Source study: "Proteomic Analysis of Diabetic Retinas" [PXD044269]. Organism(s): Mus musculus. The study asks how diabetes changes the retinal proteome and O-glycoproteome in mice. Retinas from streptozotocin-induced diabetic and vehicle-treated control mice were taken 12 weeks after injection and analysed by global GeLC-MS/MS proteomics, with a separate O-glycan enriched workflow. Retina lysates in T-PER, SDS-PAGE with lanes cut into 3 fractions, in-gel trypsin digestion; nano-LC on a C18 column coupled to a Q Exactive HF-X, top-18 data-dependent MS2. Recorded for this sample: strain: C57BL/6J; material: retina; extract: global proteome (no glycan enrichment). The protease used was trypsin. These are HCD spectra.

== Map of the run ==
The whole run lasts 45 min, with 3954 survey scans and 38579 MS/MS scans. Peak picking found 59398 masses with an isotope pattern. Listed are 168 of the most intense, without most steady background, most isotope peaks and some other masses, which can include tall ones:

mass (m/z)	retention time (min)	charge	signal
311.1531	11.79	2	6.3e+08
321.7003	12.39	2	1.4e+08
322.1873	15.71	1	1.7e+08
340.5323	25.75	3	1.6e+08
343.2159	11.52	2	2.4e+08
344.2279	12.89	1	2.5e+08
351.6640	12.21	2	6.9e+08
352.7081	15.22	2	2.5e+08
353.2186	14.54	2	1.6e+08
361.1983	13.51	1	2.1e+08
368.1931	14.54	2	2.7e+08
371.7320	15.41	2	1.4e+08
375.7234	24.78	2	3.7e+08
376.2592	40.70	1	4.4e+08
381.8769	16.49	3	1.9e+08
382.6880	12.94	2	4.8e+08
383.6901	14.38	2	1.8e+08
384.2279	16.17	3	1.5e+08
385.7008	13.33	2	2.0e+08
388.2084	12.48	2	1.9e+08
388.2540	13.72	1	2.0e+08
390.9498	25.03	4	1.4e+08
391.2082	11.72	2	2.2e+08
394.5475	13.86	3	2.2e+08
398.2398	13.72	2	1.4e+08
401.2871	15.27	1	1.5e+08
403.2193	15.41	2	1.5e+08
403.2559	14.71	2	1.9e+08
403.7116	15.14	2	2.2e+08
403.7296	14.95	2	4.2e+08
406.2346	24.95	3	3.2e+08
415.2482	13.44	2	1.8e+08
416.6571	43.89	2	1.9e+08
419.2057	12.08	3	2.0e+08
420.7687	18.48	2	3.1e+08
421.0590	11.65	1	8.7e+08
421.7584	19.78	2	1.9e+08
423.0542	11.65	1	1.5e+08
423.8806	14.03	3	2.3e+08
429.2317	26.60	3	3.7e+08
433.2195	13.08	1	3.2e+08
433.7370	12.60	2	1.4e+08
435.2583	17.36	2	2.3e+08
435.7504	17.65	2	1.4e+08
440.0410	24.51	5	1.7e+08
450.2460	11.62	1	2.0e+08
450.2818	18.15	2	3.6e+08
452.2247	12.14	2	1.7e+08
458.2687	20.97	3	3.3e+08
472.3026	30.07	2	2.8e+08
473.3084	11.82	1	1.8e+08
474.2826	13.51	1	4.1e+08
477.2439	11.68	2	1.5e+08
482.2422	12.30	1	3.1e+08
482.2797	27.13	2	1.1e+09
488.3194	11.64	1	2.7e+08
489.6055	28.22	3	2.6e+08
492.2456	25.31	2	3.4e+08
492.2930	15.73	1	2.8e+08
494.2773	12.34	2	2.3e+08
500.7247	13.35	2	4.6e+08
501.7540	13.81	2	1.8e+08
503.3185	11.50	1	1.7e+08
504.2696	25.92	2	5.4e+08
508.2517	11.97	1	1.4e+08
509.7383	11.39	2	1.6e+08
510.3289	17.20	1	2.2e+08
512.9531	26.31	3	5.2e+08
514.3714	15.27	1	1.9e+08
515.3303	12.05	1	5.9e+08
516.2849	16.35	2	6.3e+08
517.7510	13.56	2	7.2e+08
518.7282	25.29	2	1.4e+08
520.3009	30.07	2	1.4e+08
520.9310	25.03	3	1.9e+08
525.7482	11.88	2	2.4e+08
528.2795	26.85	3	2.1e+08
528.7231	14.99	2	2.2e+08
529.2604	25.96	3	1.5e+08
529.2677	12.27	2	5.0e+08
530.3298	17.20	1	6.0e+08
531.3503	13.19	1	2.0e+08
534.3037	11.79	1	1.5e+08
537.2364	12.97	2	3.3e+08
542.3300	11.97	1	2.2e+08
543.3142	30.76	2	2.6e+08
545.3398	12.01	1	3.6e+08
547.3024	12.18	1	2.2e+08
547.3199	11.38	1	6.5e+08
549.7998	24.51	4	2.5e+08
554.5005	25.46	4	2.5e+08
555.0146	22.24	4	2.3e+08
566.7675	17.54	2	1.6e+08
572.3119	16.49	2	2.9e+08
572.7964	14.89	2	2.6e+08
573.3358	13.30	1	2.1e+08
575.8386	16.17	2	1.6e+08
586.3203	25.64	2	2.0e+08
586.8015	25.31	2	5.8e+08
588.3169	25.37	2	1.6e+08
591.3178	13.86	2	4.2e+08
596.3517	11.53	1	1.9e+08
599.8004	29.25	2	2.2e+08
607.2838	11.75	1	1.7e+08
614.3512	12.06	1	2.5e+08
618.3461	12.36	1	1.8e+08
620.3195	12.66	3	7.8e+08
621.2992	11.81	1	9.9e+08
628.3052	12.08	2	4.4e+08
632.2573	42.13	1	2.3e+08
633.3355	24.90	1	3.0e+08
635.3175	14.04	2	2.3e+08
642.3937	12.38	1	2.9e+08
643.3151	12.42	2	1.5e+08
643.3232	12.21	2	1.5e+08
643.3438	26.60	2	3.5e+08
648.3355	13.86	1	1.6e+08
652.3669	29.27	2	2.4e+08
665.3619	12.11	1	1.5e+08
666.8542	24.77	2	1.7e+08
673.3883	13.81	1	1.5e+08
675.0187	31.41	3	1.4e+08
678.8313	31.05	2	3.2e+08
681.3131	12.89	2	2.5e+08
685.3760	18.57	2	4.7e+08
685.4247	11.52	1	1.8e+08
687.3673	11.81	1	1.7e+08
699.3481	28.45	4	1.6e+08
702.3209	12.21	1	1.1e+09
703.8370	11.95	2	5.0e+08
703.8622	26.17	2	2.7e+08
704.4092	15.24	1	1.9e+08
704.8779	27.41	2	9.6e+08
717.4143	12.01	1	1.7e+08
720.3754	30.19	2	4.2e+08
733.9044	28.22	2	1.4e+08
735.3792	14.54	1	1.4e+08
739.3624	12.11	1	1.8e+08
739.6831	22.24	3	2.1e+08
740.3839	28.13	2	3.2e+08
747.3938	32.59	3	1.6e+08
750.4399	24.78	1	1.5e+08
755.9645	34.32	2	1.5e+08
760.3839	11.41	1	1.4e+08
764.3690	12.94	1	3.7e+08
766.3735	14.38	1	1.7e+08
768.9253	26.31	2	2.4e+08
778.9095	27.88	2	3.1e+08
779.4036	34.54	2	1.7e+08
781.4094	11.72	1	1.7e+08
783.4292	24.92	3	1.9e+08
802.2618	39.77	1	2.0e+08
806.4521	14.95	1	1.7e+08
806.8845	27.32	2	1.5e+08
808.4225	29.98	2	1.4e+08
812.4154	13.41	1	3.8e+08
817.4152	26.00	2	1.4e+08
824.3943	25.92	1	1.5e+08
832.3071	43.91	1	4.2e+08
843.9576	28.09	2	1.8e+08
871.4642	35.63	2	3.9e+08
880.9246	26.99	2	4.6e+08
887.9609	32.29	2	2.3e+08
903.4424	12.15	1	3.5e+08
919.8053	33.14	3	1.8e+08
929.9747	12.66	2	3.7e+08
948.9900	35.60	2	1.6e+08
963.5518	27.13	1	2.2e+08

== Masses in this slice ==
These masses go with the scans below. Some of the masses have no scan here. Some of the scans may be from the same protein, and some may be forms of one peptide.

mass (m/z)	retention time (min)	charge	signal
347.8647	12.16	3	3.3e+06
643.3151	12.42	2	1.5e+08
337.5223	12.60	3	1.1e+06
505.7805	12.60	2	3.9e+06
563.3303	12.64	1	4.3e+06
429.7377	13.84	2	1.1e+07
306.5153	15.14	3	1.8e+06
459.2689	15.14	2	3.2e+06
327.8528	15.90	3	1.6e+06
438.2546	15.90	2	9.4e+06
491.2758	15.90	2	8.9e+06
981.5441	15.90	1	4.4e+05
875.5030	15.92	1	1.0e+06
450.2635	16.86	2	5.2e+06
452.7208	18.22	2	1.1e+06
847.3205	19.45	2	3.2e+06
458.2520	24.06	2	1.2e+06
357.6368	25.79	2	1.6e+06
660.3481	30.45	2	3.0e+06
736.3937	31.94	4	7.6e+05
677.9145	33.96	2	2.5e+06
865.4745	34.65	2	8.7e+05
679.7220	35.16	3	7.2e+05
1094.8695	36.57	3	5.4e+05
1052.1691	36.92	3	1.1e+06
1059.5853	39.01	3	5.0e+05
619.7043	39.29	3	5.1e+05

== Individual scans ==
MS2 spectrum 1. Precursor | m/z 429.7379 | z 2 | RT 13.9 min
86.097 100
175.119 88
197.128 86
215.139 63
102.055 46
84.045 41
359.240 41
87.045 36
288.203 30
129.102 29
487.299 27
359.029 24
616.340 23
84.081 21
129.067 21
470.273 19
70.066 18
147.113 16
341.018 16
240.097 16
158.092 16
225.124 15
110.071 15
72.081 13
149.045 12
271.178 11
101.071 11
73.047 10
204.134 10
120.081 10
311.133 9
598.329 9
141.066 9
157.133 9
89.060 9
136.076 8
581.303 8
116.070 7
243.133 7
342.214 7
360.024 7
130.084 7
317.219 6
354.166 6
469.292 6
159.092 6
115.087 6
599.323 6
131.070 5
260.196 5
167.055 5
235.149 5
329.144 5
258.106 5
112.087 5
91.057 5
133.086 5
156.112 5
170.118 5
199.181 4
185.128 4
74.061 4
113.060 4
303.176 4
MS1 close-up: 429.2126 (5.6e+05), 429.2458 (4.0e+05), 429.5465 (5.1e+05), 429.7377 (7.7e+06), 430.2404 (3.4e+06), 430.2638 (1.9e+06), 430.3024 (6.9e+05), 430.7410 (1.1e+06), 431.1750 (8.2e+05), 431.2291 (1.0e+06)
Peptide call: ELEQAIR (tentative); alternatively ELEQALR (tentative)
Peak identities, taking the likeliest candidate:
86.097 100 Imm-L/I
175.119 88 y1
197.128 86 ?
215.139 63 a2
102.055 46 a1
84.045 41 Imm-E-H2O
359.240 41 y3
87.045 36 ?
288.203 30 y2
129.102 29 ?
487.299 27 y4
359.029 24 ?
616.340 23 y5
84.081 21 ?
129.067 21 ?
470.273 19 y4-NH3
70.066 18 ?
147.113 16 ?
341.018 16 ?
240.097 16 ?
158.092 16 y1-NH3
225.124 15 b2-H2O
110.071 15 ?
72.081 13 ?
149.045 12 ?
271.178 11 y2-NH3
101.071 11 Imm-Q
73.047 10 ?
204.134 10 ?
120.081 10 ?
311.133 9 internal EQA-H2O
598.329 9 y5-H2O
141.066 9 ?
157.133 9 internal AI-CO
89.060 9 ?
136.076 8 ?
581.303 8 ?
116.070 7 ?
243.133 7 b2
342.214 7 y3-NH3
360.024 7 ?
130.084 7 ?
317.219 6 ?
354.166 6 b3-H2O
469.292 6 y4-H2O
159.092 6 ?
115.087 6 ?
599.323 6 ?
131.070 5 ?
260.196 5 ?
167.055 5 ?
235.149 5 ?
329.144 5 internal EQA
258.106 5 ?
112.087 5 Imm-R-NH3
91.057 5 ?
133.086 5 ?
156.112 5 ?
170.118 5 ?
199.181 4 ?
185.128 4 internal AI
74.061 4 ?
113.060 4 ?
303.176 4 ?

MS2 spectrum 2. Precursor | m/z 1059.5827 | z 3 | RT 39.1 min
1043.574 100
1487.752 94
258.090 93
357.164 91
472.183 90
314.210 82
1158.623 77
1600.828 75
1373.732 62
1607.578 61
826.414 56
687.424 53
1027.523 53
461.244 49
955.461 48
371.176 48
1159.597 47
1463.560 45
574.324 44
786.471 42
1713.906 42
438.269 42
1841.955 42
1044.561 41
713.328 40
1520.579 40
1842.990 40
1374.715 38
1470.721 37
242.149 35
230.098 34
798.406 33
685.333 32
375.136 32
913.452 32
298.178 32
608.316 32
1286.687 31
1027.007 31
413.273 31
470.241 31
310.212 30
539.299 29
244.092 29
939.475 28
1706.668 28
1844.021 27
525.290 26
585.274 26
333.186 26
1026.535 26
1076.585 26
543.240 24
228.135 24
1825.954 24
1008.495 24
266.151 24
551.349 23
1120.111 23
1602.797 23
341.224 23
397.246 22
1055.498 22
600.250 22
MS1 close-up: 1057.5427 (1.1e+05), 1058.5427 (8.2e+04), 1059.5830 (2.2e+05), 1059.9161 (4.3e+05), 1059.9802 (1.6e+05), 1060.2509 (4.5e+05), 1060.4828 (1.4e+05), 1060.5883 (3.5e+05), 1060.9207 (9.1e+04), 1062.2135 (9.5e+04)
Peptide call: IPC(cam)VDAGLISPLVQLLNSKDQEVLLQTGR (confident)
Peak identities:
1043.574 100 y9
1487.752 94 y13
258.090 93 ?
357.164 91 ?
472.183 90 internal PC(cam)VD
314.210 82 ?
1158.623 77 y10
1600.828 75 ?
1373.732 62 y12
1607.578 61 ?
826.414 56 b8
687.424 53 y6
1027.523 53 ?
461.244 49 y4
955.461 48 ?
371.176 48 b3
1159.597 47 ?
1463.560 45 ?
574.324 44 y5
786.471 42 y7
1713.906 42 ?
438.269 42 internal PLVQ
1841.955 42 ?
1044.561 41 ?
713.328 40 b7
1520.579 40 ?
1842.990 40 ?
1374.715 38 ?
1470.721 37 ?
242.149 35 internal AGL
230.098 34 ?
798.406 33 ?
685.333 32 a7
375.136 32 ?
913.452 32 ?
298.178 32 ?
608.316 32 ?
1286.687 31 y11
1027.007 31 ?
413.273 31 ?
470.241 31 b4
310.212 30 internal PLV
539.299 29 ?
244.092 29 internal DAG
939.475 28 ?
1706.668 28 ?
1844.021 27 ?
525.290 26 ?
585.274 26 b5
333.186 26 y3
1026.535 26 b10
1076.585 26 ?
543.240 24 ?
228.135 24 ?
1825.954 24 ?
1008.495 24 ?
266.151 24 ?
551.349 23 internal PLVQL
1120.111 23 ?
1602.797 23 ?
341.224 23 ?
397.246 22 internal SPLV
1055.498 22 ?
600.250 22 ?

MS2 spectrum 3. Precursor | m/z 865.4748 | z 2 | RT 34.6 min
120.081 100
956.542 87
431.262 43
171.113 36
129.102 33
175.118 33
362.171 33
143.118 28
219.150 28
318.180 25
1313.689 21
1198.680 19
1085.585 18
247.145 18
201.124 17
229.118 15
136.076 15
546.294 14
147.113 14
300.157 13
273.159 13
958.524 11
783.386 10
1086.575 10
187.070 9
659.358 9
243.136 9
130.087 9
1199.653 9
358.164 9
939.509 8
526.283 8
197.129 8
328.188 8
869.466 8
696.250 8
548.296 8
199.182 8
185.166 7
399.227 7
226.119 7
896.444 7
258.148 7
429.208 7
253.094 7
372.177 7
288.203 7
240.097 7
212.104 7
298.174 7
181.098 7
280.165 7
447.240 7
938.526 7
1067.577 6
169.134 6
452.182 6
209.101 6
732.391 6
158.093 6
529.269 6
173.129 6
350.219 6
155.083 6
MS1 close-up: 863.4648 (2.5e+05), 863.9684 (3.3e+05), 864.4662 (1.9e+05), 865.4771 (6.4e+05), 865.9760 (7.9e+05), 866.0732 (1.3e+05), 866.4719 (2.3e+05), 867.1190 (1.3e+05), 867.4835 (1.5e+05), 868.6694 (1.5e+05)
Peptide call: AVFVDLEPTVIDE(me)IR (fairly confident)
Peak identities:
120.081 100 Imm-F
956.542 87 y8
431.262 43 y3
171.113 36 b2
129.102 33 ?
175.118 33 y1
362.171 33 internal FVD
143.118 28 a2
219.150 28 internal VF-CO
318.180 25 b3
1313.689 21 y11
1198.680 19 y10
1085.585 18 y9
247.145 18 internal VF
201.124 17 internal TV
229.118 15 internal DL
136.076 15 ?
546.294 14 y4
147.113 14 ?
300.157 13 ?
273.159 13 ?
958.524 11 ?
783.386 10 ?
1086.575 10 ?
187.070 9 ?
659.358 9 ?
243.136 9 internal LE
130.087 9 ?
1199.653 9 ?
358.164 9 ?
939.509 8 y8-NH3
526.283 8 ?
197.129 8 ?
328.188 8 internal VDL
869.466 8 ?
696.250 8 ?
548.296 8 ?
199.182 8 ?
185.166 7 ?
399.227 7 ?
226.119 7 ?
896.444 7 ?
258.148 7 ?
429.208 7 ?
253.094 7 ?
372.177 7 internal IDE(me)
288.203 7 y2
240.097 7 ?
212.104 7 ?
298.174 7 internal PTV
181.098 7 ?
280.165 7 internal PTV-H2O
447.240 7 ?
938.526 7 y8-H2O
1067.577 6 y9-H2O
169.134 6 ?
452.182 6 ?
209.101 6 ?
732.391 6 ?
158.093 6 y1-NH3
529.269 6 y4-NH3
173.129 6 internal TV-CO
350.219 6 ?
155.083 6 ?

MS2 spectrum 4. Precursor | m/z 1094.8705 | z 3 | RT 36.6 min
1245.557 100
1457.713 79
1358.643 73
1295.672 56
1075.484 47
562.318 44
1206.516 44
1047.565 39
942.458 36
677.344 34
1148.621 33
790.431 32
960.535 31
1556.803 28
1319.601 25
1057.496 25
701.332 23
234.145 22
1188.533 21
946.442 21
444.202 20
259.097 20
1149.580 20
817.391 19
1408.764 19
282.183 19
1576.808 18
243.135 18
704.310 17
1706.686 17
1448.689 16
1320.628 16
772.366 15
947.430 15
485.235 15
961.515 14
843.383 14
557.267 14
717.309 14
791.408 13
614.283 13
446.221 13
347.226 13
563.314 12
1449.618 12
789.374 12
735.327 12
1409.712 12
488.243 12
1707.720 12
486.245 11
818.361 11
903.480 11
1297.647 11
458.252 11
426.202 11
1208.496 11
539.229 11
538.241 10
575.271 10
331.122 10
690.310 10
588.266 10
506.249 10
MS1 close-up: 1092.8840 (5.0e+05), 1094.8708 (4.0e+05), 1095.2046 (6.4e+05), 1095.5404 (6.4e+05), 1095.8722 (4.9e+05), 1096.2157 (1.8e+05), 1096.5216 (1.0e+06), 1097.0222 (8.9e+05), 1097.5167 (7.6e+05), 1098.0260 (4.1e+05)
Peptide call: KTTDEELEEMLESGNPAIFTSGIIDSQISK (confident)
Peak identities:
1245.557 100 ?
1457.713 79 ?
1358.643 73 ?
1295.672 56 y12
1075.484 47 b9
562.318 44 y5
1206.516 44 b10
1047.565 39 y10
942.458 36 ?
677.344 34 y6
1148.621 33 y11
790.431 32 y7
960.535 31 y9
1556.803 28 ?
1319.601 25 b11
1057.496 25 ?
701.332 23 ?
234.145 22 y2
1188.533 21 ?
946.442 21 b8
444.202 20 ?
259.097 20 ?
1149.580 20 ?
817.391 19 b7
1408.764 19 y13
282.183 19 ?
1576.808 18 ?
243.135 18 ?
704.310 17 b6
1706.686 17 ?
1448.689 16 ?
1320.628 16 ?
772.366 15 ?
947.430 15 ?
485.235 15 ?
961.515 14 ?
843.383 14 ?
557.267 14 ?
717.309 14 ?
791.408 13 ?
614.283 13 ?
446.221 13 b4
347.226 13 y3
563.314 12 ?
1449.618 12 ?
789.374 12 ?
735.327 12 ?
1409.712 12 ?
488.243 12 ?
1707.720 12 ?
486.245 11 ?
818.361 11 ?
903.480 11 ?
1297.647 11 ?
458.252 11 ?
426.202 11 ?
1208.496 11 ?
539.229 11 ?
538.241 10 b9++
575.271 10 b5
331.122 10 internal DSQ
690.310 10 ?
588.266 10 ?
506.249 10 ?

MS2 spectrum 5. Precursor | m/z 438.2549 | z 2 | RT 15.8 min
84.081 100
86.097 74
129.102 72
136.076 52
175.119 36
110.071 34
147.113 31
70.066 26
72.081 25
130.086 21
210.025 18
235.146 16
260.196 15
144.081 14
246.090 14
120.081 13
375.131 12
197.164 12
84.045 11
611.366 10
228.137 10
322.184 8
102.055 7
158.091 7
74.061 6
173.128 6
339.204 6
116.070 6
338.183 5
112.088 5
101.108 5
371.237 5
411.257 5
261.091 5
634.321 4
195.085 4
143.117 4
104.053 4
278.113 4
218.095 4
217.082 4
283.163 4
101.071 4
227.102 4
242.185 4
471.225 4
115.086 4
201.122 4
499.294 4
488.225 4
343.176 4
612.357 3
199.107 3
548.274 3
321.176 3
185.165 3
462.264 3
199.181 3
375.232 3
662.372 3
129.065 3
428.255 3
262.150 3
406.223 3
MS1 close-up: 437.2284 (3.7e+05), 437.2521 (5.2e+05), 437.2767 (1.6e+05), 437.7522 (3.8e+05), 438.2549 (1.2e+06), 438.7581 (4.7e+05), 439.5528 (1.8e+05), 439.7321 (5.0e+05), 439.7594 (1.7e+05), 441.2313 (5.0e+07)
Peptide call: KINMELK (fairly confident)
Peak identities:
84.081 100 Imm-K-NH3
86.097 74 Imm-L/I
129.102 72 y1-H2O
136.076 52 ?
175.119 36 ?
110.071 34 ?
147.113 31 y1
70.066 26 ?
72.081 25 ?
130.086 21 y1-NH3
210.025 18 ?
235.146 16 ?
260.196 15 y2
144.081 14 ?
246.090 14 ?
120.081 13 ?
375.131 12 internal NME
197.164 12 ?
84.045 11 Imm-E-H2O
611.366 10 ?
228.137 10 ?
322.184 8 ?
102.055 7 Imm-E
158.091 7 ?
74.061 6 ?
173.128 6 ?
339.204 6 b3-NH3
116.070 6 ?
338.183 5 ?
112.088 5 ?
101.108 5 a1
371.237 5 ?
411.257 5 ?
261.091 5 ?
634.321 4 y5
195.085 4 ?
143.117 4 ?
104.053 4 Imm-M
278.113 4 ?
218.095 4 ?
217.082 4 ?
283.163 4 ?
101.071 4 ?
227.102 4 ?
242.185 4 b2
471.225 4 ?
115.086 4 ?
201.122 4 ?
499.294 4 ?
488.225 4 ?
343.176 4 ?
612.357 3 ?
199.107 3 ?
548.274 3 ?
321.176 3 ?
185.165 3 ?
462.264 3 ?
199.181 3 ?
375.232 3 ?
662.372 3 ?
129.065 3 ?
428.255 3 ?
262.150 3 ?
406.223 3 ?

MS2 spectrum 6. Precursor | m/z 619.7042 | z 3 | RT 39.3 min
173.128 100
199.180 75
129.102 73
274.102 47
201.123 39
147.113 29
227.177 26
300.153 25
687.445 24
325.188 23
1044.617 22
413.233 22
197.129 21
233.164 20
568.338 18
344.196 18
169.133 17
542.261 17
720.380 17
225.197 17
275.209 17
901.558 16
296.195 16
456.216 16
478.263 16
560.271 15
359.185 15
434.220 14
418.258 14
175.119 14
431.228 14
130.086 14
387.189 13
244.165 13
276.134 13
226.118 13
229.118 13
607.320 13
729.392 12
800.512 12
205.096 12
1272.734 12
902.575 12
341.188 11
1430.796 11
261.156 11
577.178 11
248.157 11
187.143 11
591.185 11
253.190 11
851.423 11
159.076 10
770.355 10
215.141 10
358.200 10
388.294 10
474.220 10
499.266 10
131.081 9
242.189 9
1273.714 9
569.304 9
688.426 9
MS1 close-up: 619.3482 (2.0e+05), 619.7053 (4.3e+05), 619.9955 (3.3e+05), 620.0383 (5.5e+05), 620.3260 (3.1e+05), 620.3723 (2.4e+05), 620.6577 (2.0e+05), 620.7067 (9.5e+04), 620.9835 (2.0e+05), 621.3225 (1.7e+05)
Peptide call: ILSISADIE(me)TIGEILKK (fairly confident)
Peak identities:
173.128 100 ?
199.180 75 a2
129.102 73 y1-H2O
274.102 47 internal SAD
201.123 39 ?
147.113 29 y1
227.177 26 b2
300.153 25 internal ADI
687.445 24 y6
325.188 23 ?
1044.617 22 y9
413.233 22 ?
197.129 21 ?
233.164 20 ?
568.338 18 ?
344.196 18 ?
169.133 17 ?
542.261 17 ?
720.380 17 ?
225.197 17 ?
275.209 17 y2
901.558 16 y8
296.195 16 b3-H2O
456.216 16 ?
478.263 16 ?
560.271 15 ?
359.185 15 ?
434.220 14 ?
418.258 14 ?
175.119 14 ?
431.228 14 ?
130.086 14 y1-NH3
387.189 13 internal ISAD
244.165 13 ?
276.134 13 ?
226.118 13 ?
229.118 13 ?
607.320 13 ?
729.392 12 ?
800.512 12 y7
205.096 12 ?
1272.734 12 y11
902.575 12 ?
341.188 11 ?
1430.796 11 y13
261.156 11 ?
577.178 11 ?
248.157 11 ?
187.143 11 ?
591.185 11 ?
253.190 11 ?
851.423 11 ?
159.076 10 ?
770.355 10 ?
215.141 10 ?
358.200 10 ?
388.294 10 y3
474.220 10 ?
499.266 10 ?
131.081 9 ?
242.189 9 ?
1273.714 9 ?
569.304 9 ?
688.426 9 ?

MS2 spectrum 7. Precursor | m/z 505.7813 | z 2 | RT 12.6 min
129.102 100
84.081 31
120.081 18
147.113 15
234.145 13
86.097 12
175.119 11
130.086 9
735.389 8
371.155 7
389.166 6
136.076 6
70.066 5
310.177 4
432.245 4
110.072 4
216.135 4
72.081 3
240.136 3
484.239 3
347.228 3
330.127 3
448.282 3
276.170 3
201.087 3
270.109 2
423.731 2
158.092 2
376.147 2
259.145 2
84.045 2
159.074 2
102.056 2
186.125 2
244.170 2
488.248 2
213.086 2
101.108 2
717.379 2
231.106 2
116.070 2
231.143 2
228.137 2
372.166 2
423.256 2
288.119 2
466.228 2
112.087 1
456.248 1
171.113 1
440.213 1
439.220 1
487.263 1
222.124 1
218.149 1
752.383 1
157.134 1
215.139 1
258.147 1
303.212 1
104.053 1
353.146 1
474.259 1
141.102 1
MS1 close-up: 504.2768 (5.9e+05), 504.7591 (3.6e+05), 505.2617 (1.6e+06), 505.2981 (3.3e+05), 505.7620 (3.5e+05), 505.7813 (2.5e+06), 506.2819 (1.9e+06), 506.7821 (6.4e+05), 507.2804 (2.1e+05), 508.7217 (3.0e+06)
Peptide call: FKGTETISK (confident)
Peak identities:
129.102 100 y1-H2O
84.081 31 Imm-K-NH3
120.081 18 Imm-F
147.113 15 y1
234.145 13 y2
86.097 12 Imm-L/I
175.119 11 ?
130.086 9 y1-NH3
735.389 8 y7
371.155 7 ?
389.166 6 internal GTET
136.076 6 ?
70.066 5 ?
310.177 4 ?
432.245 4 y8++
110.072 4 ?
216.135 4 y2-H2O
72.081 3 ?
240.136 3 ?
484.239 3 ?
347.228 3 y3
330.127 3 ?
448.282 3 y4
276.170 3 b2
201.087 3 ?
270.109 2 internal GTE-H2O
423.731 2 y8-NH3++
158.092 2 ?
376.147 2 ?
259.145 2 b2-NH3
84.045 2 Imm-E-H2O
159.074 2 ?
102.056 2 Imm-E
186.125 2 ?
244.170 2 ?
488.248 2 ?
213.086 2 ?
101.108 2 Imm-K
717.379 2 y7-H2O
231.106 2 ?
116.070 2 ?
231.143 2 ?
228.137 2 ?
372.166 2 ?
423.256 2 ?
288.119 2 internal GTE
466.228 2 ?
112.087 1 ?
456.248 1 ?
171.113 1 ?
440.213 1 ?
439.220 1 ?
487.263 1 ?
222.124 1 ?
218.149 1 ?
752.383 1 ?
157.134 1 ?
215.139 1 ?
258.147 1 ?
303.212 1 ?
104.053 1 ?
353.146 1 ?
474.259 1 ?
141.102 1 ?

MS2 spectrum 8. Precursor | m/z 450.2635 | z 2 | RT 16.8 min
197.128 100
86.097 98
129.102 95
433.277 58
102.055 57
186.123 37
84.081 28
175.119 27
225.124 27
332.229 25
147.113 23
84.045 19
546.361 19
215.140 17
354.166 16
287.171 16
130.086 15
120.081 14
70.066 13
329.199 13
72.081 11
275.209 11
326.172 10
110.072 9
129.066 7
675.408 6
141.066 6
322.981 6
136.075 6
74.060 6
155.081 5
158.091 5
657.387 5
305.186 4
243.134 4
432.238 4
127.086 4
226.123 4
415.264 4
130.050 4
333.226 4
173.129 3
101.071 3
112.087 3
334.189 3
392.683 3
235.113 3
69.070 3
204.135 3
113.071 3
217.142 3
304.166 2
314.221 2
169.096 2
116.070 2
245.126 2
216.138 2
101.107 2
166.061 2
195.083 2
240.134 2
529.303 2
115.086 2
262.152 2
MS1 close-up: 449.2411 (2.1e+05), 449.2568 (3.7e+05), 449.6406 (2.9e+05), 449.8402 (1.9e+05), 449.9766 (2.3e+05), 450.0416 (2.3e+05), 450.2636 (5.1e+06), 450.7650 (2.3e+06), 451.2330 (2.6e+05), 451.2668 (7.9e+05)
Peptide call: (pyro)-QLEITGKK (confident)
Peak identities:
197.128 100 a2
86.097 98 Imm-L/I
129.102 95 y1-H2O
433.277 58 y4
102.055 57 Imm-E
186.123 37 internal GK
84.081 28 Imm-K-NH3
175.119 27 ?
225.124 27 b2
332.229 25 y3
147.113 23 y1
84.045 19 a1
546.361 19 y5
215.140 17 internal IT
354.166 16 b3
287.171 16 internal TGK
130.086 15 y1-NH3
120.081 14 ?
70.066 13 ?
329.199 13 y6-H2O++
72.081 11 ?
275.209 11 y2
326.172 10 a3
110.072 9 ?
129.066 7 ?
675.408 6 y6
141.066 6 ?
322.981 6 ?
136.075 6 ?
74.060 6 Imm-T
155.081 5 ?
158.091 5 ?
657.387 5 y6-H2O
305.186 4 ?
243.134 4 internal LE
432.238 4 ?
127.086 4 ?
226.123 4 ?
415.264 4 y4-H2O
130.050 4 ?
333.226 4 ?
173.129 3 ?
101.071 3 Imm-Q
112.087 3 ?
334.189 3 ?
392.683 3 ?
235.113 3 ?
69.070 3 ?
204.135 3 ?
113.071 3 ?
217.142 3 y4++
304.166 2 ?
314.221 2 y3-H2O
169.096 2 ?
116.070 2 ?
245.126 2 ?
216.138 2 ?
101.107 2 Imm-K
166.061 2 ?
195.083 2 ?
240.134 2 ?
529.303 2 ?
115.086 2 ?
262.152 2 ?

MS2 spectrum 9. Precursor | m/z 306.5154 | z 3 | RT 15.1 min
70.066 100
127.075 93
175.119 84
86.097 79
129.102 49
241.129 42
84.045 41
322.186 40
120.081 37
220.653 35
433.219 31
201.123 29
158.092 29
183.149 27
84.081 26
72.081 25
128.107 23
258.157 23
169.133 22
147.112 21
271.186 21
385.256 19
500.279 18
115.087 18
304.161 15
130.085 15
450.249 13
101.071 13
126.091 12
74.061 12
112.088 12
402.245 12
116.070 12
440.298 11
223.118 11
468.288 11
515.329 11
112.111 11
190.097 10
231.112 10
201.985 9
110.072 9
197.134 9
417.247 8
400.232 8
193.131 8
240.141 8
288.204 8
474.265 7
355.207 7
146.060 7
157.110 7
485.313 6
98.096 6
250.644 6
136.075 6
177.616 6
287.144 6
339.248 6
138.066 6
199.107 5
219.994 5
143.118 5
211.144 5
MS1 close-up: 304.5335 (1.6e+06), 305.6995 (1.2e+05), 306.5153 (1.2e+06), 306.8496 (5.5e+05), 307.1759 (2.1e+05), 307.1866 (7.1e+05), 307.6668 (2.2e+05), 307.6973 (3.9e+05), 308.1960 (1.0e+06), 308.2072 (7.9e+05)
Peptide call: TRPLQFR (confident)
Peak identities:
70.066 100 Imm-P
127.075 93 ?
175.119 84 y1
86.097 79 Imm-L/I
129.102 49 ?
241.129 42 b2-NH3
84.045 41 Imm-Q-NH3
322.186 40 y2
120.081 37 Imm-F
220.653 35 ?
433.219 31 y3-NH3
201.123 29 ?
158.092 29 y1-NH3
183.149 27 internal PL-CO
84.081 26 ?
72.081 25 ?
128.107 23 ?
258.157 23 b2
169.133 22 ?
147.112 21 ?
271.186 21 ?
385.256 19 ?
500.279 18 ?
115.087 18 ?
304.161 15 ?
130.085 15 ?
450.249 13 y3
101.071 13 Imm-Q
126.091 12 ?
74.061 12 a1
112.088 12 Imm-R-NH3
402.245 12 ?
116.070 12 ?
440.298 11 a4
223.118 11 ?
468.288 11 b4
515.329 11 ?
112.111 11 ?
190.097 10 ?
231.112 10 ?
201.985 9 ?
110.072 9 ?
197.134 9 ?
417.247 8 ?
400.232 8 y6-NH3++
193.131 8 ?
240.141 8 b2-H2O
288.204 8 ?
474.265 7 ?
355.207 7 b3
146.060 7 ?
157.110 7 ?
485.313 6 ?
98.096 6 ?
250.644 6 ?
136.075 6 ?
177.616 6 ?
287.144 6 ?
339.248 6 ?
138.066 6 ?
199.107 5 ?
219.994 5 ?
143.118 5 ?
211.144 5 internal PL

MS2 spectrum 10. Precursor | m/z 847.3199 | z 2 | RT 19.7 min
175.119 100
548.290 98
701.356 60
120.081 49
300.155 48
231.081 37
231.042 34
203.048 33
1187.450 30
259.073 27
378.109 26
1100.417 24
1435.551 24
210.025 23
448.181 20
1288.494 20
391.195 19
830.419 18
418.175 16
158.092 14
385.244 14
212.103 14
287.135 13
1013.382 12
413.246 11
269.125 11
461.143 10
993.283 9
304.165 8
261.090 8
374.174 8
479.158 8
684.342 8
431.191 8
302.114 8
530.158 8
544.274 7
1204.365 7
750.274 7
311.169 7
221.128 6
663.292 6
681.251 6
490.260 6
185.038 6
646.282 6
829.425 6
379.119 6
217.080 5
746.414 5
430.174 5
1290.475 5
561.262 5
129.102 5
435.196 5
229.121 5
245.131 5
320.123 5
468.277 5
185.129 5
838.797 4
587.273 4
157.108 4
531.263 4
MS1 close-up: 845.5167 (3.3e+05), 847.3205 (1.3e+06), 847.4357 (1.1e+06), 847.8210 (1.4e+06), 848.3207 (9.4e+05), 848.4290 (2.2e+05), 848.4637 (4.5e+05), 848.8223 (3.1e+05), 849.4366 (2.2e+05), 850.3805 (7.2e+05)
Peptide call: no peptide assigned

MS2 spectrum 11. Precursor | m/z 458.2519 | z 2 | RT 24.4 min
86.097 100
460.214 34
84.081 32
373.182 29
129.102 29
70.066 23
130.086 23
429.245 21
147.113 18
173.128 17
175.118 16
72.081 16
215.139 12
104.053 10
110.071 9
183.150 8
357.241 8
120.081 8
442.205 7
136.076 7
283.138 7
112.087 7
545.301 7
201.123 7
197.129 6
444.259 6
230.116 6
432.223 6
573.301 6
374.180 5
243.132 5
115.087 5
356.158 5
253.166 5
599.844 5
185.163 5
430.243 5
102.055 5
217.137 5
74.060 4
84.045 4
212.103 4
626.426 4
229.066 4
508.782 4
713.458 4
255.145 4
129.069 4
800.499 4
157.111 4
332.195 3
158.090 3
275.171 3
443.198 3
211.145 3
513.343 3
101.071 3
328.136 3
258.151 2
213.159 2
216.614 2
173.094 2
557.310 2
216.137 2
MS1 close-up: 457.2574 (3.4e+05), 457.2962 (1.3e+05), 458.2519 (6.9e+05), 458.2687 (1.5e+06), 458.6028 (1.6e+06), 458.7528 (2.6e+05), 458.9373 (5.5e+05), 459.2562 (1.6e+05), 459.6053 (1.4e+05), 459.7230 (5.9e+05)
Peptide call: ELMIPGGAK (confident)
Peak identities:
86.097 100 Imm-L/I
460.214 34 ?
84.081 32 Imm-K-NH3
373.182 29 ?
129.102 29 y1-H2O
70.066 23 Imm-P
130.086 23 y1-NH3
429.245 21 y5
147.113 18 y1
173.128 17 ?
175.118 16 ?
72.081 16 ?
215.139 12 a2
104.053 10 Imm-M
110.071 9 ?
183.150 8 ?
357.241 8 ?
120.081 8 ?
442.205 7 ?
136.076 7 ?
283.138 7 internal PGGA
112.087 7 ?
545.301 7 ?
201.123 7 y2-NH3
197.129 6 ?
444.259 6 ?
230.116 6 ?
432.223 6 ?
573.301 6 ?
374.180 5 b3
243.132 5 b2
115.087 5 ?
356.158 5 b3-H2O
253.166 5 ?
599.844 5 ?
185.163 5 ?
430.243 5 ?
102.055 5 a1
217.137 5 ?
74.060 4 ?
84.045 4 Imm-E-H2O
212.103 4 internal PGG
626.426 4 ?
229.066 4 ?
508.782 4 ?
713.458 4 ?
255.145 4 ?
129.069 4 ?
800.499 4 ?
157.111 4 ?
332.195 3 y4
158.090 3 ?
275.171 3 y3
443.198 3 ?
211.145 3 ?
513.343 3 ?
101.071 3 ?
328.136 3 ?
258.151 2 ?
213.159 2 ?
216.614 2 ?
173.094 2 ?
557.310 2 ?
216.137 2 ?
Looks chimeric with: RTDSLSSLRPIK, charge 3, m/z 458.27; its peaks: b3 373.182, b4 460.214, b5 573.301, y7 800.499

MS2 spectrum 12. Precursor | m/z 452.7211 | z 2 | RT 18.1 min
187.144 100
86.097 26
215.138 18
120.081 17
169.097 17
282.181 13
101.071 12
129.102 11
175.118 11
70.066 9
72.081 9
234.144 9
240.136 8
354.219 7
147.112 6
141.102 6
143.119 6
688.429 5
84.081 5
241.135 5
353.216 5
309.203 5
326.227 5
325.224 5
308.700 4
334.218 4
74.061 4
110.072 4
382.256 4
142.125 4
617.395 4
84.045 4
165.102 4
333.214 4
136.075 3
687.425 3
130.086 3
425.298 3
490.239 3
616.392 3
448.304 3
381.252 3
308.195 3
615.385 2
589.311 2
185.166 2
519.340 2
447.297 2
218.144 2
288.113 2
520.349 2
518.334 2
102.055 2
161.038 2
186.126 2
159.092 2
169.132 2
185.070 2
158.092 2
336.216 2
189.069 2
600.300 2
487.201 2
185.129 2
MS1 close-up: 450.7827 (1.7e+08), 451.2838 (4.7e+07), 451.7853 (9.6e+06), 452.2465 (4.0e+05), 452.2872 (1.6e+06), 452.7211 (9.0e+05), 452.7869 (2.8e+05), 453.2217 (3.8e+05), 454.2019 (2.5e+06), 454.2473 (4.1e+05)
Peptide call: M(ox)S(-h2o)VVWER (doubtful)
Peak identities:
187.144 100 ?
86.097 26 ?
215.138 18 ?
120.081 17 ?
169.097 17 ?
282.181 13 ?
101.071 12 ?
129.102 11 ?
175.118 11 y1
70.066 9 ?
72.081 9 Imm-V
234.144 9 ?
240.136 8 ?
354.219 7 ?
147.112 6 ?
141.102 6 ?
143.119 6 ?
688.429 5 ?
84.081 5 ?
241.135 5 ?
353.216 5 ?
309.203 5 ?
326.227 5 ?
325.224 5 ?
308.700 4 ?
334.218 4 ?
74.061 4 ?
110.072 4 ?
382.256 4 ?
142.125 4 ?
617.395 4 ?
84.045 4 Imm-E-H2O
165.102 4 ?
333.214 4 ?
136.075 3 ?
687.425 3 ?
130.086 3 ?
425.298 3 ?
490.239 3 y3
616.392 3 ?
448.304 3 ?
381.252 3 ?
308.195 3 ?
615.385 2 ?
589.311 2 y4
185.166 2 ?
519.340 2 ?
447.297 2 ?
218.144 2 ?
288.113 2 ?
520.349 2 ?
518.334 2 ?
102.055 2 Imm-E
161.038 2 ?
186.126 2 ?
159.092 2 Imm-W
169.132 2 ?
185.070 2 ?
158.092 2 y1-NH3
336.216 2 ?
189.069 2 a2
600.300 2 ?
487.201 2 ?
185.129 2 ?

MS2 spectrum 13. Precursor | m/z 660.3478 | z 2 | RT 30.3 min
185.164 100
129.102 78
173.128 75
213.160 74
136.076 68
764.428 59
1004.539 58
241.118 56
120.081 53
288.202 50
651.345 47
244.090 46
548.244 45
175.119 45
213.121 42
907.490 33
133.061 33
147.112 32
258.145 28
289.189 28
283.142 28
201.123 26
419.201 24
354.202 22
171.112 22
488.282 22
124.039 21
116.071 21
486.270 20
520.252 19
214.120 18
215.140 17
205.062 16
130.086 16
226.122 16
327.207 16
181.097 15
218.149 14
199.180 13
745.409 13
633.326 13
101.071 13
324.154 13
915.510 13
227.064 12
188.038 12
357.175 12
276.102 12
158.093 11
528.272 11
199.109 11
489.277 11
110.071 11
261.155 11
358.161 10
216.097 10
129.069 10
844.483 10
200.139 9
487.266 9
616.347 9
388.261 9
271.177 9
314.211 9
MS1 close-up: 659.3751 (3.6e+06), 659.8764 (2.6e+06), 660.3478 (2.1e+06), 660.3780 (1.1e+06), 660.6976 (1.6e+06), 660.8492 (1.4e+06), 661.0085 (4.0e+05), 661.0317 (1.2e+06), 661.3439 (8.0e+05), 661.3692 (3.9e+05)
Peptide call: SLGM(ox)AVEDLVAAK (confident)
Peak identities:
185.164 100 ?
129.102 78 y1-H2O
173.128 75 a2
213.160 74 ?
136.076 68 ?
764.428 59 ?
1004.539 58 ?
241.118 56 ?
120.081 53 ?
288.202 50 ?
651.345 47 prec-H2O++
244.090 46 ?
548.244 45 ?
175.119 45 ?
213.121 42 ?
907.490 33 ?
133.061 33 ?
147.112 32 y1
258.145 28 b3
289.189 28 y3
283.142 28 ?
201.123 26 b2
419.201 24 ?
354.202 22 ?
171.112 22 ?
488.282 22 ?
124.039 21 ?
116.071 21 ?
486.270 20 ?
520.252 19 ?
214.120 18 ?
215.140 17 ?
205.062 16 ?
130.086 16 y1-NH3
226.122 16 ?
327.207 16 ?
181.097 15 ?
218.149 14 y2
199.180 13 ?
745.409 13 y7
633.326 13 ?
101.071 13 ?
324.154 13 ?
915.510 13 y9
227.064 12 ?
188.038 12 ?
357.175 12 ?
276.102 12 ?
158.093 11 ?
528.272 11 ?
199.109 11 ?
489.277 11 ?
110.071 11 ?
261.155 11 ?
358.161 10 ?
216.097 10 ?
129.069 10 ?
844.483 10 y8
200.139 9 y2-H2O
487.266 9 ?
616.347 9 ?
388.261 9 y4
271.177 9 y3-H2O
314.211 9 ?

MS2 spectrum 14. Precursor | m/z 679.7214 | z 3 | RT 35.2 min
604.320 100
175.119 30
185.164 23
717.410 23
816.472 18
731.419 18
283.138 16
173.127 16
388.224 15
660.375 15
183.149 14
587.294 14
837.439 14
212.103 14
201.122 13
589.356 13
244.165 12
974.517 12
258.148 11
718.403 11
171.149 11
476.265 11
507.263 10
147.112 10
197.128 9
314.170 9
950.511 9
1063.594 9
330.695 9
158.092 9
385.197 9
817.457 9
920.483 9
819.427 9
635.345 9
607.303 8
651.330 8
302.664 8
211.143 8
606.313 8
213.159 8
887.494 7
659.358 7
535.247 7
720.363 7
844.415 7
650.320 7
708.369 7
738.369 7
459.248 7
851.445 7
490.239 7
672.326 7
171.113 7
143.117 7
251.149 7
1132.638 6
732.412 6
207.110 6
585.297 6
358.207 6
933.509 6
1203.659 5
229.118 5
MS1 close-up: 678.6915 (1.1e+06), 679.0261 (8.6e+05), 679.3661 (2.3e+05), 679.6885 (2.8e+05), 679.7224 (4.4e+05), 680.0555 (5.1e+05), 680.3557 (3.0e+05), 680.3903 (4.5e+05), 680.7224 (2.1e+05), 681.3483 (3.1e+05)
Peptide call: VLGDIHTTLLSAVIPNAFR (confident)
Peak identities:
604.320 100 y5
175.119 30 y1
185.164 23 a2
717.410 23 y6
816.472 18 y7
731.419 18 ?
283.138 16 internal PNA
173.127 16 internal LS-CO
388.224 15 ?
660.375 15 ?
183.149 14 internal IP-CO
587.294 14 y5-NH3
837.439 14 b8
212.103 14 internal PN
201.122 13 internal LS
589.356 13 ?
244.165 12 ?
974.517 12 ?
258.148 11 ?
718.403 11 ?
171.149 11 ?
476.265 11 ?
507.263 10 y4
147.112 10 ?
197.128 9 ?
314.170 9 ?
950.511 9 ?
1063.594 9 b10
330.695 9 ?
158.092 9 y1-NH3
385.197 9 ?
817.457 9 ?
920.483 9 ?
819.427 9 b8-H2O
635.345 9 b6
607.303 8 ?
651.330 8 ?
302.664 8 y5++
211.143 8 internal IP
606.313 8 ?
213.159 8 b2
887.494 7 y8
659.358 7 ?
535.247 7 ?
720.363 7 ?
844.415 7 ?
650.320 7 ?
708.369 7 ?
738.369 7 ?
459.248 7 ?
851.445 7 ?
490.239 7 y4-NH3
672.326 7 ?
171.113 7 internal LG
143.117 7 internal LG-CO
251.149 7 internal IH
1132.638 6 b11-H2O
732.412 6 ?
207.110 6 ?
585.297 6 ?
358.207 6 ?
933.509 6 ?
1203.659 5 b12-H2O
229.118 5 internal DI

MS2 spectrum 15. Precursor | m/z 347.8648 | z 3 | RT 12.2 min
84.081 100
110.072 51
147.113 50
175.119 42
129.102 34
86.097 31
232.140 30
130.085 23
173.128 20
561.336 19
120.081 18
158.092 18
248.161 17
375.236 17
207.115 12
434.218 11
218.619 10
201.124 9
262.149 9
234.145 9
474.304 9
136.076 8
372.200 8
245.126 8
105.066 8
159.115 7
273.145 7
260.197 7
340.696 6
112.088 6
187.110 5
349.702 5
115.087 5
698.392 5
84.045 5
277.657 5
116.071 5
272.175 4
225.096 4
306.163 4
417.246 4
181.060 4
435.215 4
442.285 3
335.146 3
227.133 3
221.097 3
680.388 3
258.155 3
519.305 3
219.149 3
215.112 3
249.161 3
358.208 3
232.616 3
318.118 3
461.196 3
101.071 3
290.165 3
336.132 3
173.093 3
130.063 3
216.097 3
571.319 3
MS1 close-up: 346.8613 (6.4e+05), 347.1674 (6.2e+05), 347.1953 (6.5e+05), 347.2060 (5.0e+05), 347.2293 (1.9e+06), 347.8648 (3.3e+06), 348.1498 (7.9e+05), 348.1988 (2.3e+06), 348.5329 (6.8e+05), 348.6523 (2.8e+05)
Peptide call: KSQHSVLSR (confident)
Peak identities:
84.081 100 Imm-K-NH3
110.072 51 Imm-H
147.113 50 ?
175.119 42 y1
129.102 34 ?
86.097 31 Imm-L/I
232.140 30 ?
130.085 23 ?
173.128 20 ?
561.336 19 y5
120.081 18 ?
158.092 18 y1-NH3
248.161 17 ?
375.236 17 y3
207.115 12 ?
434.218 11 ?
218.619 10 ?
201.124 9 ?
262.149 9 y2
234.145 9 ?
474.304 9 y4
136.076 8 ?
372.200 8 ?
245.126 8 y2-NH3
105.066 8 ?
159.115 7 ?
273.145 7 ?
260.197 7 ?
340.696 6 y6-H2O++
112.088 6 Imm-R-NH3
187.110 5 ?
349.702 5 y6++
115.087 5 ?
698.392 5 y6
84.045 5 Imm-Q-NH3
277.657 5 ?
116.071 5 ?
272.175 4 ?
225.096 4 ?
306.163 4 ?
417.246 4 ?
181.060 4 ?
435.215 4 ?
442.285 3 ?
335.146 3 ?
227.133 3 ?
221.097 3 ?
680.388 3 y6-H2O
258.155 3 ?
519.305 3 ?
219.149 3 ?
215.112 3 ?
249.161 3 ?
358.208 3 y3-NH3
232.616 3 b4-NH3++
318.118 3 ?
461.196 3 ?
101.071 3 Imm-Q
290.165 3 ?
336.132 3 ?
173.093 3 ?
130.063 3 ?
216.097 3 ?
571.319 3 ?

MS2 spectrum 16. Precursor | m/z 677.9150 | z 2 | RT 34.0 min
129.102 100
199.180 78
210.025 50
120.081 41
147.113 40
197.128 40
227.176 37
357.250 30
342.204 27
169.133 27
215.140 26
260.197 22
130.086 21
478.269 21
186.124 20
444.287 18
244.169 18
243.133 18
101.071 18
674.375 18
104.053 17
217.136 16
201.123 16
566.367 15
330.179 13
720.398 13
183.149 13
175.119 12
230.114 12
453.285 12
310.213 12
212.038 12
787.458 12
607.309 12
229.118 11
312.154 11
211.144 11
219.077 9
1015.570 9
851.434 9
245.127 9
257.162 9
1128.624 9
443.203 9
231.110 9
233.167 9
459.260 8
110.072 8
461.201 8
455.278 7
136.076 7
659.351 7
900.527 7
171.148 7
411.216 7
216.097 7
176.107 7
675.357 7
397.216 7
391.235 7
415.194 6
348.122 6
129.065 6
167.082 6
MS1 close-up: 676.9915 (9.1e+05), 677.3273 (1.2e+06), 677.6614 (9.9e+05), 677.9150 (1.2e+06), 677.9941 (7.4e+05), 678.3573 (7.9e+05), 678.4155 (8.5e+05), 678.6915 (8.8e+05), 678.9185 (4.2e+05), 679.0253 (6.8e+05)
Peptide call: IILDLISE(me)SPIK (fairly confident)
Peak identities:
129.102 100 y1-H2O
199.180 78 a2
210.025 50 ?
120.081 41 ?
147.113 40 y1
197.128 40 ?
227.176 37 b2
357.250 30 y3
342.204 27 internal ILD
169.133 27 ?
215.140 26 ?
260.197 22 y2
130.086 21 y1-NH3
478.269 21 ?
186.124 20 ?
444.287 18 y4
244.169 18 ?
243.133 18 ?
101.071 18 ?
674.375 18 y6
104.053 17 ?
217.136 16 ?
201.123 16 ?
566.367 15 ?
330.179 13 ?
720.398 13 ?
183.149 13 ?
175.119 12 ?
230.114 12 ?
453.285 12 ?
310.213 12 ?
212.038 12 ?
787.458 12 y7
607.309 12 ?
229.118 11 ?
312.154 11 ?
211.144 11 ?
219.077 9 ?
1015.570 9 y9
851.434 9 ?
245.127 9 ?
257.162 9 ?
1128.624 9 ?
443.203 9 ?
231.110 9 ?
233.167 9 ?
459.260 8 ?
110.072 8 ?
461.201 8 ?
455.278 7 ?
136.076 7 ?
659.351 7 ?
900.527 7 ?
171.148 7 ?
411.216 7 ?
216.097 7 ?
176.107 7 ?
675.357 7 ?
397.216 7 ?
391.235 7 ?
415.194 6 ?
348.122 6 ?
129.065 6 ?
167.082 6 ?

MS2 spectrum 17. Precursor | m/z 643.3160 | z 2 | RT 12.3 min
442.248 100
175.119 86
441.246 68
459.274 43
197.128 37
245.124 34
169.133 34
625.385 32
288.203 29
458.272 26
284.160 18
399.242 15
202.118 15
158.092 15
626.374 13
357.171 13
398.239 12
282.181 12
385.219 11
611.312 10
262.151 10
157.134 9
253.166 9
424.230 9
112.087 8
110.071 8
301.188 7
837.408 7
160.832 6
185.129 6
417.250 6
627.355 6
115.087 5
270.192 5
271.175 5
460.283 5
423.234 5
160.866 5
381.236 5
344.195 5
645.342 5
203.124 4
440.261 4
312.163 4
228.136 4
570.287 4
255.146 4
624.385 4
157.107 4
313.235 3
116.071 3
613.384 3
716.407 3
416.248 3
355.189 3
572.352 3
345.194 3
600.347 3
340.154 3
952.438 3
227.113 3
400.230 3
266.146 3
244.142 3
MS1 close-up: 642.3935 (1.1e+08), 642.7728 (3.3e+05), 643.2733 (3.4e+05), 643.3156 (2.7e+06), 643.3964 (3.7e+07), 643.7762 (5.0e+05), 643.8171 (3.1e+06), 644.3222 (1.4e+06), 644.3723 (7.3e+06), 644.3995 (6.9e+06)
Peptide call: unassigned

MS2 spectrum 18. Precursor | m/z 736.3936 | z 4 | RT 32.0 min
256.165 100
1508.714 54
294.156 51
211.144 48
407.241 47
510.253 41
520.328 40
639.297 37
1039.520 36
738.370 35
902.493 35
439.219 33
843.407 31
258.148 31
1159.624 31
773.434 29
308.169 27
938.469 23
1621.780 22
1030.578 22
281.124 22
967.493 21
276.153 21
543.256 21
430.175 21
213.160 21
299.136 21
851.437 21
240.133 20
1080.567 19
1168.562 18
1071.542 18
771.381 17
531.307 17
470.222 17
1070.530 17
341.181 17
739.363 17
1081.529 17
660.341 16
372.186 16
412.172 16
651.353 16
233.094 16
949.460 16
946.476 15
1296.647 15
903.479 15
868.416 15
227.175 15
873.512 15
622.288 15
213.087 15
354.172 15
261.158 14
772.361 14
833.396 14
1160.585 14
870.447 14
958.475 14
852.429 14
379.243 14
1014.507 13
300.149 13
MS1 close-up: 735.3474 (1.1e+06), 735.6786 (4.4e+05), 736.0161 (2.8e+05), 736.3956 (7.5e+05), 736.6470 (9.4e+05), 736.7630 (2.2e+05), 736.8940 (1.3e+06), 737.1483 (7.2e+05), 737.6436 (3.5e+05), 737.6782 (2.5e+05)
Peptide call: AALVGGTTMIIGHVLPDKETSLVEAYEK (fairly confident)
Peak identities:
256.165 100 b3
1508.714 54 y13
294.156 51 ?
211.144 48 ?
407.241 47 ?
510.253 41 y4
520.328 40 ?
639.297 37 y5
1039.520 36 y9
738.370 35 y6
902.493 35 ?
439.219 33 y3
843.407 31 ?
258.148 31 y2-H2O
1159.624 31 ?
773.434 29 ?
308.169 27 internal IGH
938.469 23 y8
1621.780 22 ?
1030.578 22 ?
281.124 22 ?
967.493 21 ?
276.153 21 y2
543.256 21 ?
430.175 21 ?
213.160 21 ?
299.136 21 ?
851.437 21 y7
240.133 20 ?
1080.567 19 ?
1168.562 18 y10
1071.542 18 ?
771.381 17 ?
531.307 17 ?
470.222 17 internal PDKE
1070.530 17 ?
341.181 17 internal PDK
739.363 17 ?
1081.529 17 ?
660.341 16 ?
372.186 16 ?
412.172 16 ?
651.353 16 ?
233.094 16 ?
949.460 16 y17-NH3++
946.476 15 ?
1296.647 15 y11
903.479 15 ?
868.416 15 ?
227.175 15 ?
873.512 15 ?
622.288 15 ?
213.087 15 ?
354.172 15 ?
261.158 14 ?
772.361 14 ?
833.396 14 ?
1160.585 14 ?
870.447 14 ?
958.475 14 ?
852.429 14 y15-NH3++
379.243 14 ?
1014.507 13 y18++
300.149 13 ?

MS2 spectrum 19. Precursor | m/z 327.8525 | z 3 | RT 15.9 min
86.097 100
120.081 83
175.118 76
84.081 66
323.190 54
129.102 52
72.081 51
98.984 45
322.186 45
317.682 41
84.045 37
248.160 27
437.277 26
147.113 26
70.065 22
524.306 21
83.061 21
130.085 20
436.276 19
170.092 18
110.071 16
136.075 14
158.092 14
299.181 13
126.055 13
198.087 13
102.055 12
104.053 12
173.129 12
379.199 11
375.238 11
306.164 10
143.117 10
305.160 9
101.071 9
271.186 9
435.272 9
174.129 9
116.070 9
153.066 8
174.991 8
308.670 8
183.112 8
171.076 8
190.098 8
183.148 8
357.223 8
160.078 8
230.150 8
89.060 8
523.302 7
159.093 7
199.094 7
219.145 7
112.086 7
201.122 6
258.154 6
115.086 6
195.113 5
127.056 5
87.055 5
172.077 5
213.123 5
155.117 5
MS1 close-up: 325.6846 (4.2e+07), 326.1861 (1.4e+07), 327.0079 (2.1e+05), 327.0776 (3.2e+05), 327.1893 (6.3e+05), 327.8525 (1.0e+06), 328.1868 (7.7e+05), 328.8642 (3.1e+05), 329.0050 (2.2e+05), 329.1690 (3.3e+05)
Peptide call: KFVEVMTK (fairly confident)
Peak identities:
86.097 100 ?
120.081 83 Imm-F
175.118 76 ?
84.081 66 Imm-K-NH3
323.190 54 ?
129.102 52 y1-H2O
72.081 51 Imm-V
98.984 45 ?
322.186 45 ?
317.682 41 ?
84.045 37 Imm-E-H2O
248.160 27 y2
437.277 26 ?
147.113 26 y1
70.065 22 ?
524.306 21 ?
83.061 21 ?
130.085 20 y1-NH3
436.276 19 ?
170.092 18 ?
110.071 16 ?
136.075 14 ?
158.092 14 ?
299.181 13 ?
126.055 13 ?
198.087 13 ?
102.055 12 Imm-E
104.053 12 Imm-M
173.129 12 ?
379.199 11 y3
375.238 11 b3
306.164 10 ?
143.117 10 ?
305.160 9 ?
101.071 9 ?
271.186 9 ?
435.272 9 ?
174.129 9 ?
116.070 9 y2-NH3++
153.066 8 ?
174.991 8 ?
308.670 8 ?
183.112 8 ?
171.076 8 ?
190.098 8 ?
183.148 8 ?
357.223 8 b3-H2O
160.078 8 ?
230.150 8 y2-H2O
89.060 8 ?
523.302 7 ?
159.093 7 ?
199.094 7 ?
219.145 7 ?
112.086 7 ?
201.122 6 ?
258.154 6 ?
115.086 6 ?
195.113 5 ?
127.056 5 ?
87.055 5 ?
172.077 5 ?
213.123 5 ?
155.117 5 ?

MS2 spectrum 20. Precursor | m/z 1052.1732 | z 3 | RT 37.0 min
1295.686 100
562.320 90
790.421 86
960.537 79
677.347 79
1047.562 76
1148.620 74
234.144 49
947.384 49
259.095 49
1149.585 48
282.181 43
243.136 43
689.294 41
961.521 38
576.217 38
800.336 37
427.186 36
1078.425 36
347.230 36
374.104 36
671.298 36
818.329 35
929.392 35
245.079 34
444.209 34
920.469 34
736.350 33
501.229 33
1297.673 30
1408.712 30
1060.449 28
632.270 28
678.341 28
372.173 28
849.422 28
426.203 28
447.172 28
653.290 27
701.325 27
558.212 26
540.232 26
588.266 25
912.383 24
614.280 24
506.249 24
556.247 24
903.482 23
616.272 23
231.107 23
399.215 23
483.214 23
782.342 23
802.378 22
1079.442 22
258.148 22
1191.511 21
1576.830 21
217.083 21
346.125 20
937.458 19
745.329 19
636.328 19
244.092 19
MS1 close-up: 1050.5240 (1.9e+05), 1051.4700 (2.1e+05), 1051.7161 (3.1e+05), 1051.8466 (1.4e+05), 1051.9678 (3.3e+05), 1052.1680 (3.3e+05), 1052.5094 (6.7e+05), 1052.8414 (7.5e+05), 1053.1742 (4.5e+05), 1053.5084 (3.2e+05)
Relative to scan 4, the neutral mass is about 128.09 Da lighter. Recurring here: that scan's y3, y5, y6, y7, y9, y10, y11 and y12. Moved by the same mass: scan 4's b5 to 447.172 (b4 here), b6 to 576.217 (b5 here), b7 to 689.294 (b6 here), b9 to 947.384 (b8 here), b10 to 1078.425 (b9 here).
Peptide call: TTDEELEEMLESGNPAIFTSGIIDSQISK (confident)
Peak identities:
1295.686 100 y12
562.320 90 y5
790.421 86 y7
960.537 79 y9
677.347 79 y6
1047.562 76 y10
1148.620 74 y11
234.144 49 y2
947.384 49 b8
259.095 49 internal EE
1149.585 48 ?
282.181 43 internal PAI
243.136 43 internal EL
689.294 41 b6
961.521 38 ?
576.217 38 b5
800.336 37 b7-H2O
427.186 36 ?
1078.425 36 b9
347.230 36 y3
374.104 36 ?
671.298 36 b6-H2O
818.329 35 b7
929.392 35 ?
245.079 34 internal DE
444.209 34 internal IDSQ
920.469 34 ?
736.350 33 ?
501.229 33 ?
1297.673 30 ?
1408.712 30 ?
1060.449 28 ?
632.270 28 ?
678.341 28 ?
372.173 28 ?
849.422 28 ?
426.203 28 ?
447.172 28 b4
653.290 27 ?
701.325 27 ?
558.212 26 b5-H2O
540.232 26 ?
588.266 25 ?
912.383 24 ?
614.280 24 ?
506.249 24 ?
556.247 24 ?
903.482 23 ?
616.272 23 ?
231.107 23 ?
399.215 23 ?
483.214 23 ?
782.342 23 ?
802.378 22 ?
1079.442 22 ?
258.148 22 ?
1191.511 21 b10
1576.830 21 ?
217.083 21 internal TD
346.125 20 internal TDE
937.458 19 ?
745.329 19 ?
636.328 19 ?
244.092 19 ?

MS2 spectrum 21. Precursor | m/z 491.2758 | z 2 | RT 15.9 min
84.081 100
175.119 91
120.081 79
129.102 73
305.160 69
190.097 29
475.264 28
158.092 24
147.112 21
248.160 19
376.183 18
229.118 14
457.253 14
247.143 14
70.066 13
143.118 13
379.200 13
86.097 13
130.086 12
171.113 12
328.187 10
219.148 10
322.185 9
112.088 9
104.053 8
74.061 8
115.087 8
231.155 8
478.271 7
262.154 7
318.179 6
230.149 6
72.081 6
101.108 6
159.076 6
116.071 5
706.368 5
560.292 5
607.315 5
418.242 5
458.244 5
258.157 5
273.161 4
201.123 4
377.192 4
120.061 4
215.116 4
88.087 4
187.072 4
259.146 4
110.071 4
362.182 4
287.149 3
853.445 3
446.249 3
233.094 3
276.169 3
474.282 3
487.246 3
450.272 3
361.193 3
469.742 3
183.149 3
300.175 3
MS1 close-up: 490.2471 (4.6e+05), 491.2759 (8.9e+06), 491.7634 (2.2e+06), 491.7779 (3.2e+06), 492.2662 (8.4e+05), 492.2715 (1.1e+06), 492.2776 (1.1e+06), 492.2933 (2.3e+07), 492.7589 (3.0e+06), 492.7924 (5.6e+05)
Same neutral mass as scan 19, at another charge and at about the same time. The peaks in common include that scan's y1, y2 and y3.
Peptide call: KFVEVMTK (confident)
Peak identities:
84.081 100 Imm-K-NH3
175.119 91 ?
120.081 79 Imm-F
129.102 73 y1-H2O
305.160 69 ?
190.097 29 ?
475.264 28 ?
158.092 24 ?
147.112 21 y1
248.160 19 y2
376.183 18 internal FVE
229.118 14 ?
457.253 14 ?
247.143 14 ?
70.066 13 ?
143.118 13 ?
379.200 13 y3
86.097 13 ?
130.086 12 y1-NH3
171.113 12 ?
328.187 10 internal VEV
219.148 10 ?
322.185 9 ?
112.088 9 ?
104.053 8 Imm-M
74.061 8 Imm-T
115.087 8 ?
231.155 8 ?
478.271 7 y4
262.154 7 ?
318.179 6 ?
230.149 6 y2-H2O
72.081 6 Imm-V
101.108 6 a1
159.076 6 ?
116.071 5 ?
706.368 5 y6
560.292 5 ?
607.315 5 y5
418.242 5 ?
458.244 5 ?
258.157 5 b2-H2O
273.161 4 ?
201.123 4 ?
377.192 4 ?
120.061 4 ?
215.116 4 ?
88.087 4 ?
187.072 4 ?
259.146 4 b2-NH3
110.071 4 ?
362.182 4 ?
287.149 3 ?
853.445 3 y7
446.249 3 ?
233.094 3 ?
276.169 3 b2
474.282 3 ?
487.246 3 b4-NH3
450.272 3 ?
361.193 3 y3-H2O
469.742 3 ?
183.149 3 ?
300.175 3 ?

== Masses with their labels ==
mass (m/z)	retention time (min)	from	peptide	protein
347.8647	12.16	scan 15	KSQHSVLSR	Stx3
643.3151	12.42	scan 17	unlabelled	-
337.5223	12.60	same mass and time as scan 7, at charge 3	FKGTETISK	Fkbp3
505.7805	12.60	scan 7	FKGTETISK	Fkbp3
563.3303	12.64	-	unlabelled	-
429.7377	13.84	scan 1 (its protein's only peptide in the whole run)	ELEQAIR (I or L uncertain)	Crocc (or a close relative) (rests on one peptide)
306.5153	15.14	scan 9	TRPLQFR	Aldh3a1
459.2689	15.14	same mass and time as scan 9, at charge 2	TRPLQFR	Aldh3a1
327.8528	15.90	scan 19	KFVEVMTK	Stx3
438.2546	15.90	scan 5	KINMELK	Anp32e (or a close relative)
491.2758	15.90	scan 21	KFVEVMTK	Stx3
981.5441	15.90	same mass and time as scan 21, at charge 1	KFVEVMTK	Stx3
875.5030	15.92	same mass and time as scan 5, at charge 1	KINMELK	Anp32e (or a close relative)
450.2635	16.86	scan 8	(pyro)-QLEITGKK	Stx3
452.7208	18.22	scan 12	M(ox)S(-h2o)VVWER (only a guess)	Dpysl5, if the peptide is right
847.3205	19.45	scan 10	unlabelled	-
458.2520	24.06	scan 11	ELMIPGGAK	Dpysl5
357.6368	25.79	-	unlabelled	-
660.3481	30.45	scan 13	SLGM(ox)AVEDLVAAK	Crym
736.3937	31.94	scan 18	AALVGGTTMIIGHVLPDKETSLVEAYEK	Dpysl5
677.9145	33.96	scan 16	IILDLISE(me)SPIK	Hnrnpk
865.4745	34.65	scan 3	AVFVDLEPTVIDE(me)IR	Tuba4a
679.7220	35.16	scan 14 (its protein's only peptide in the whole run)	VLGDIHTTLLSAVIPNAFR	Gdap1l1 (rests on one peptide)
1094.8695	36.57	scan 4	KTTDEELEEMLESGNPAIFTSGIIDSQISK	Stx3
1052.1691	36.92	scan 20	TTDEELEEMLESGNPAIFTSGIIDSQISK	Stx3
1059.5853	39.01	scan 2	IPC(cam)VDAGLISPLVQLLNSKDQEVLLQTGR	Rap1gds1
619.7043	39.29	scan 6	ILSISADIE(me)TIGEILKK	Hnrnpk

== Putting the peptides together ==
- Scans 4, 8, 15, 19, 20 and 21: 5 peptides of Syntaxin-3 (Stx3, Q64704). These scans cover residues 117-133 and 152-188 of its 289 residues.
- Scans 6 and 16: 2 peptides of Heterogeneous nuclear ribonucleoprotein K (Hnrnpk, P61979). These scans cover residues 87-103 and 208-219 of its 463 residues.
- Scans 11 and 18: 2 peptides of Dihydropyrimidinase-related protein 5 (Dpysl5, Q9EQF6). These scans cover residues 41-49 and 88-115 of its 564 residues. Scan 12 may belong here too.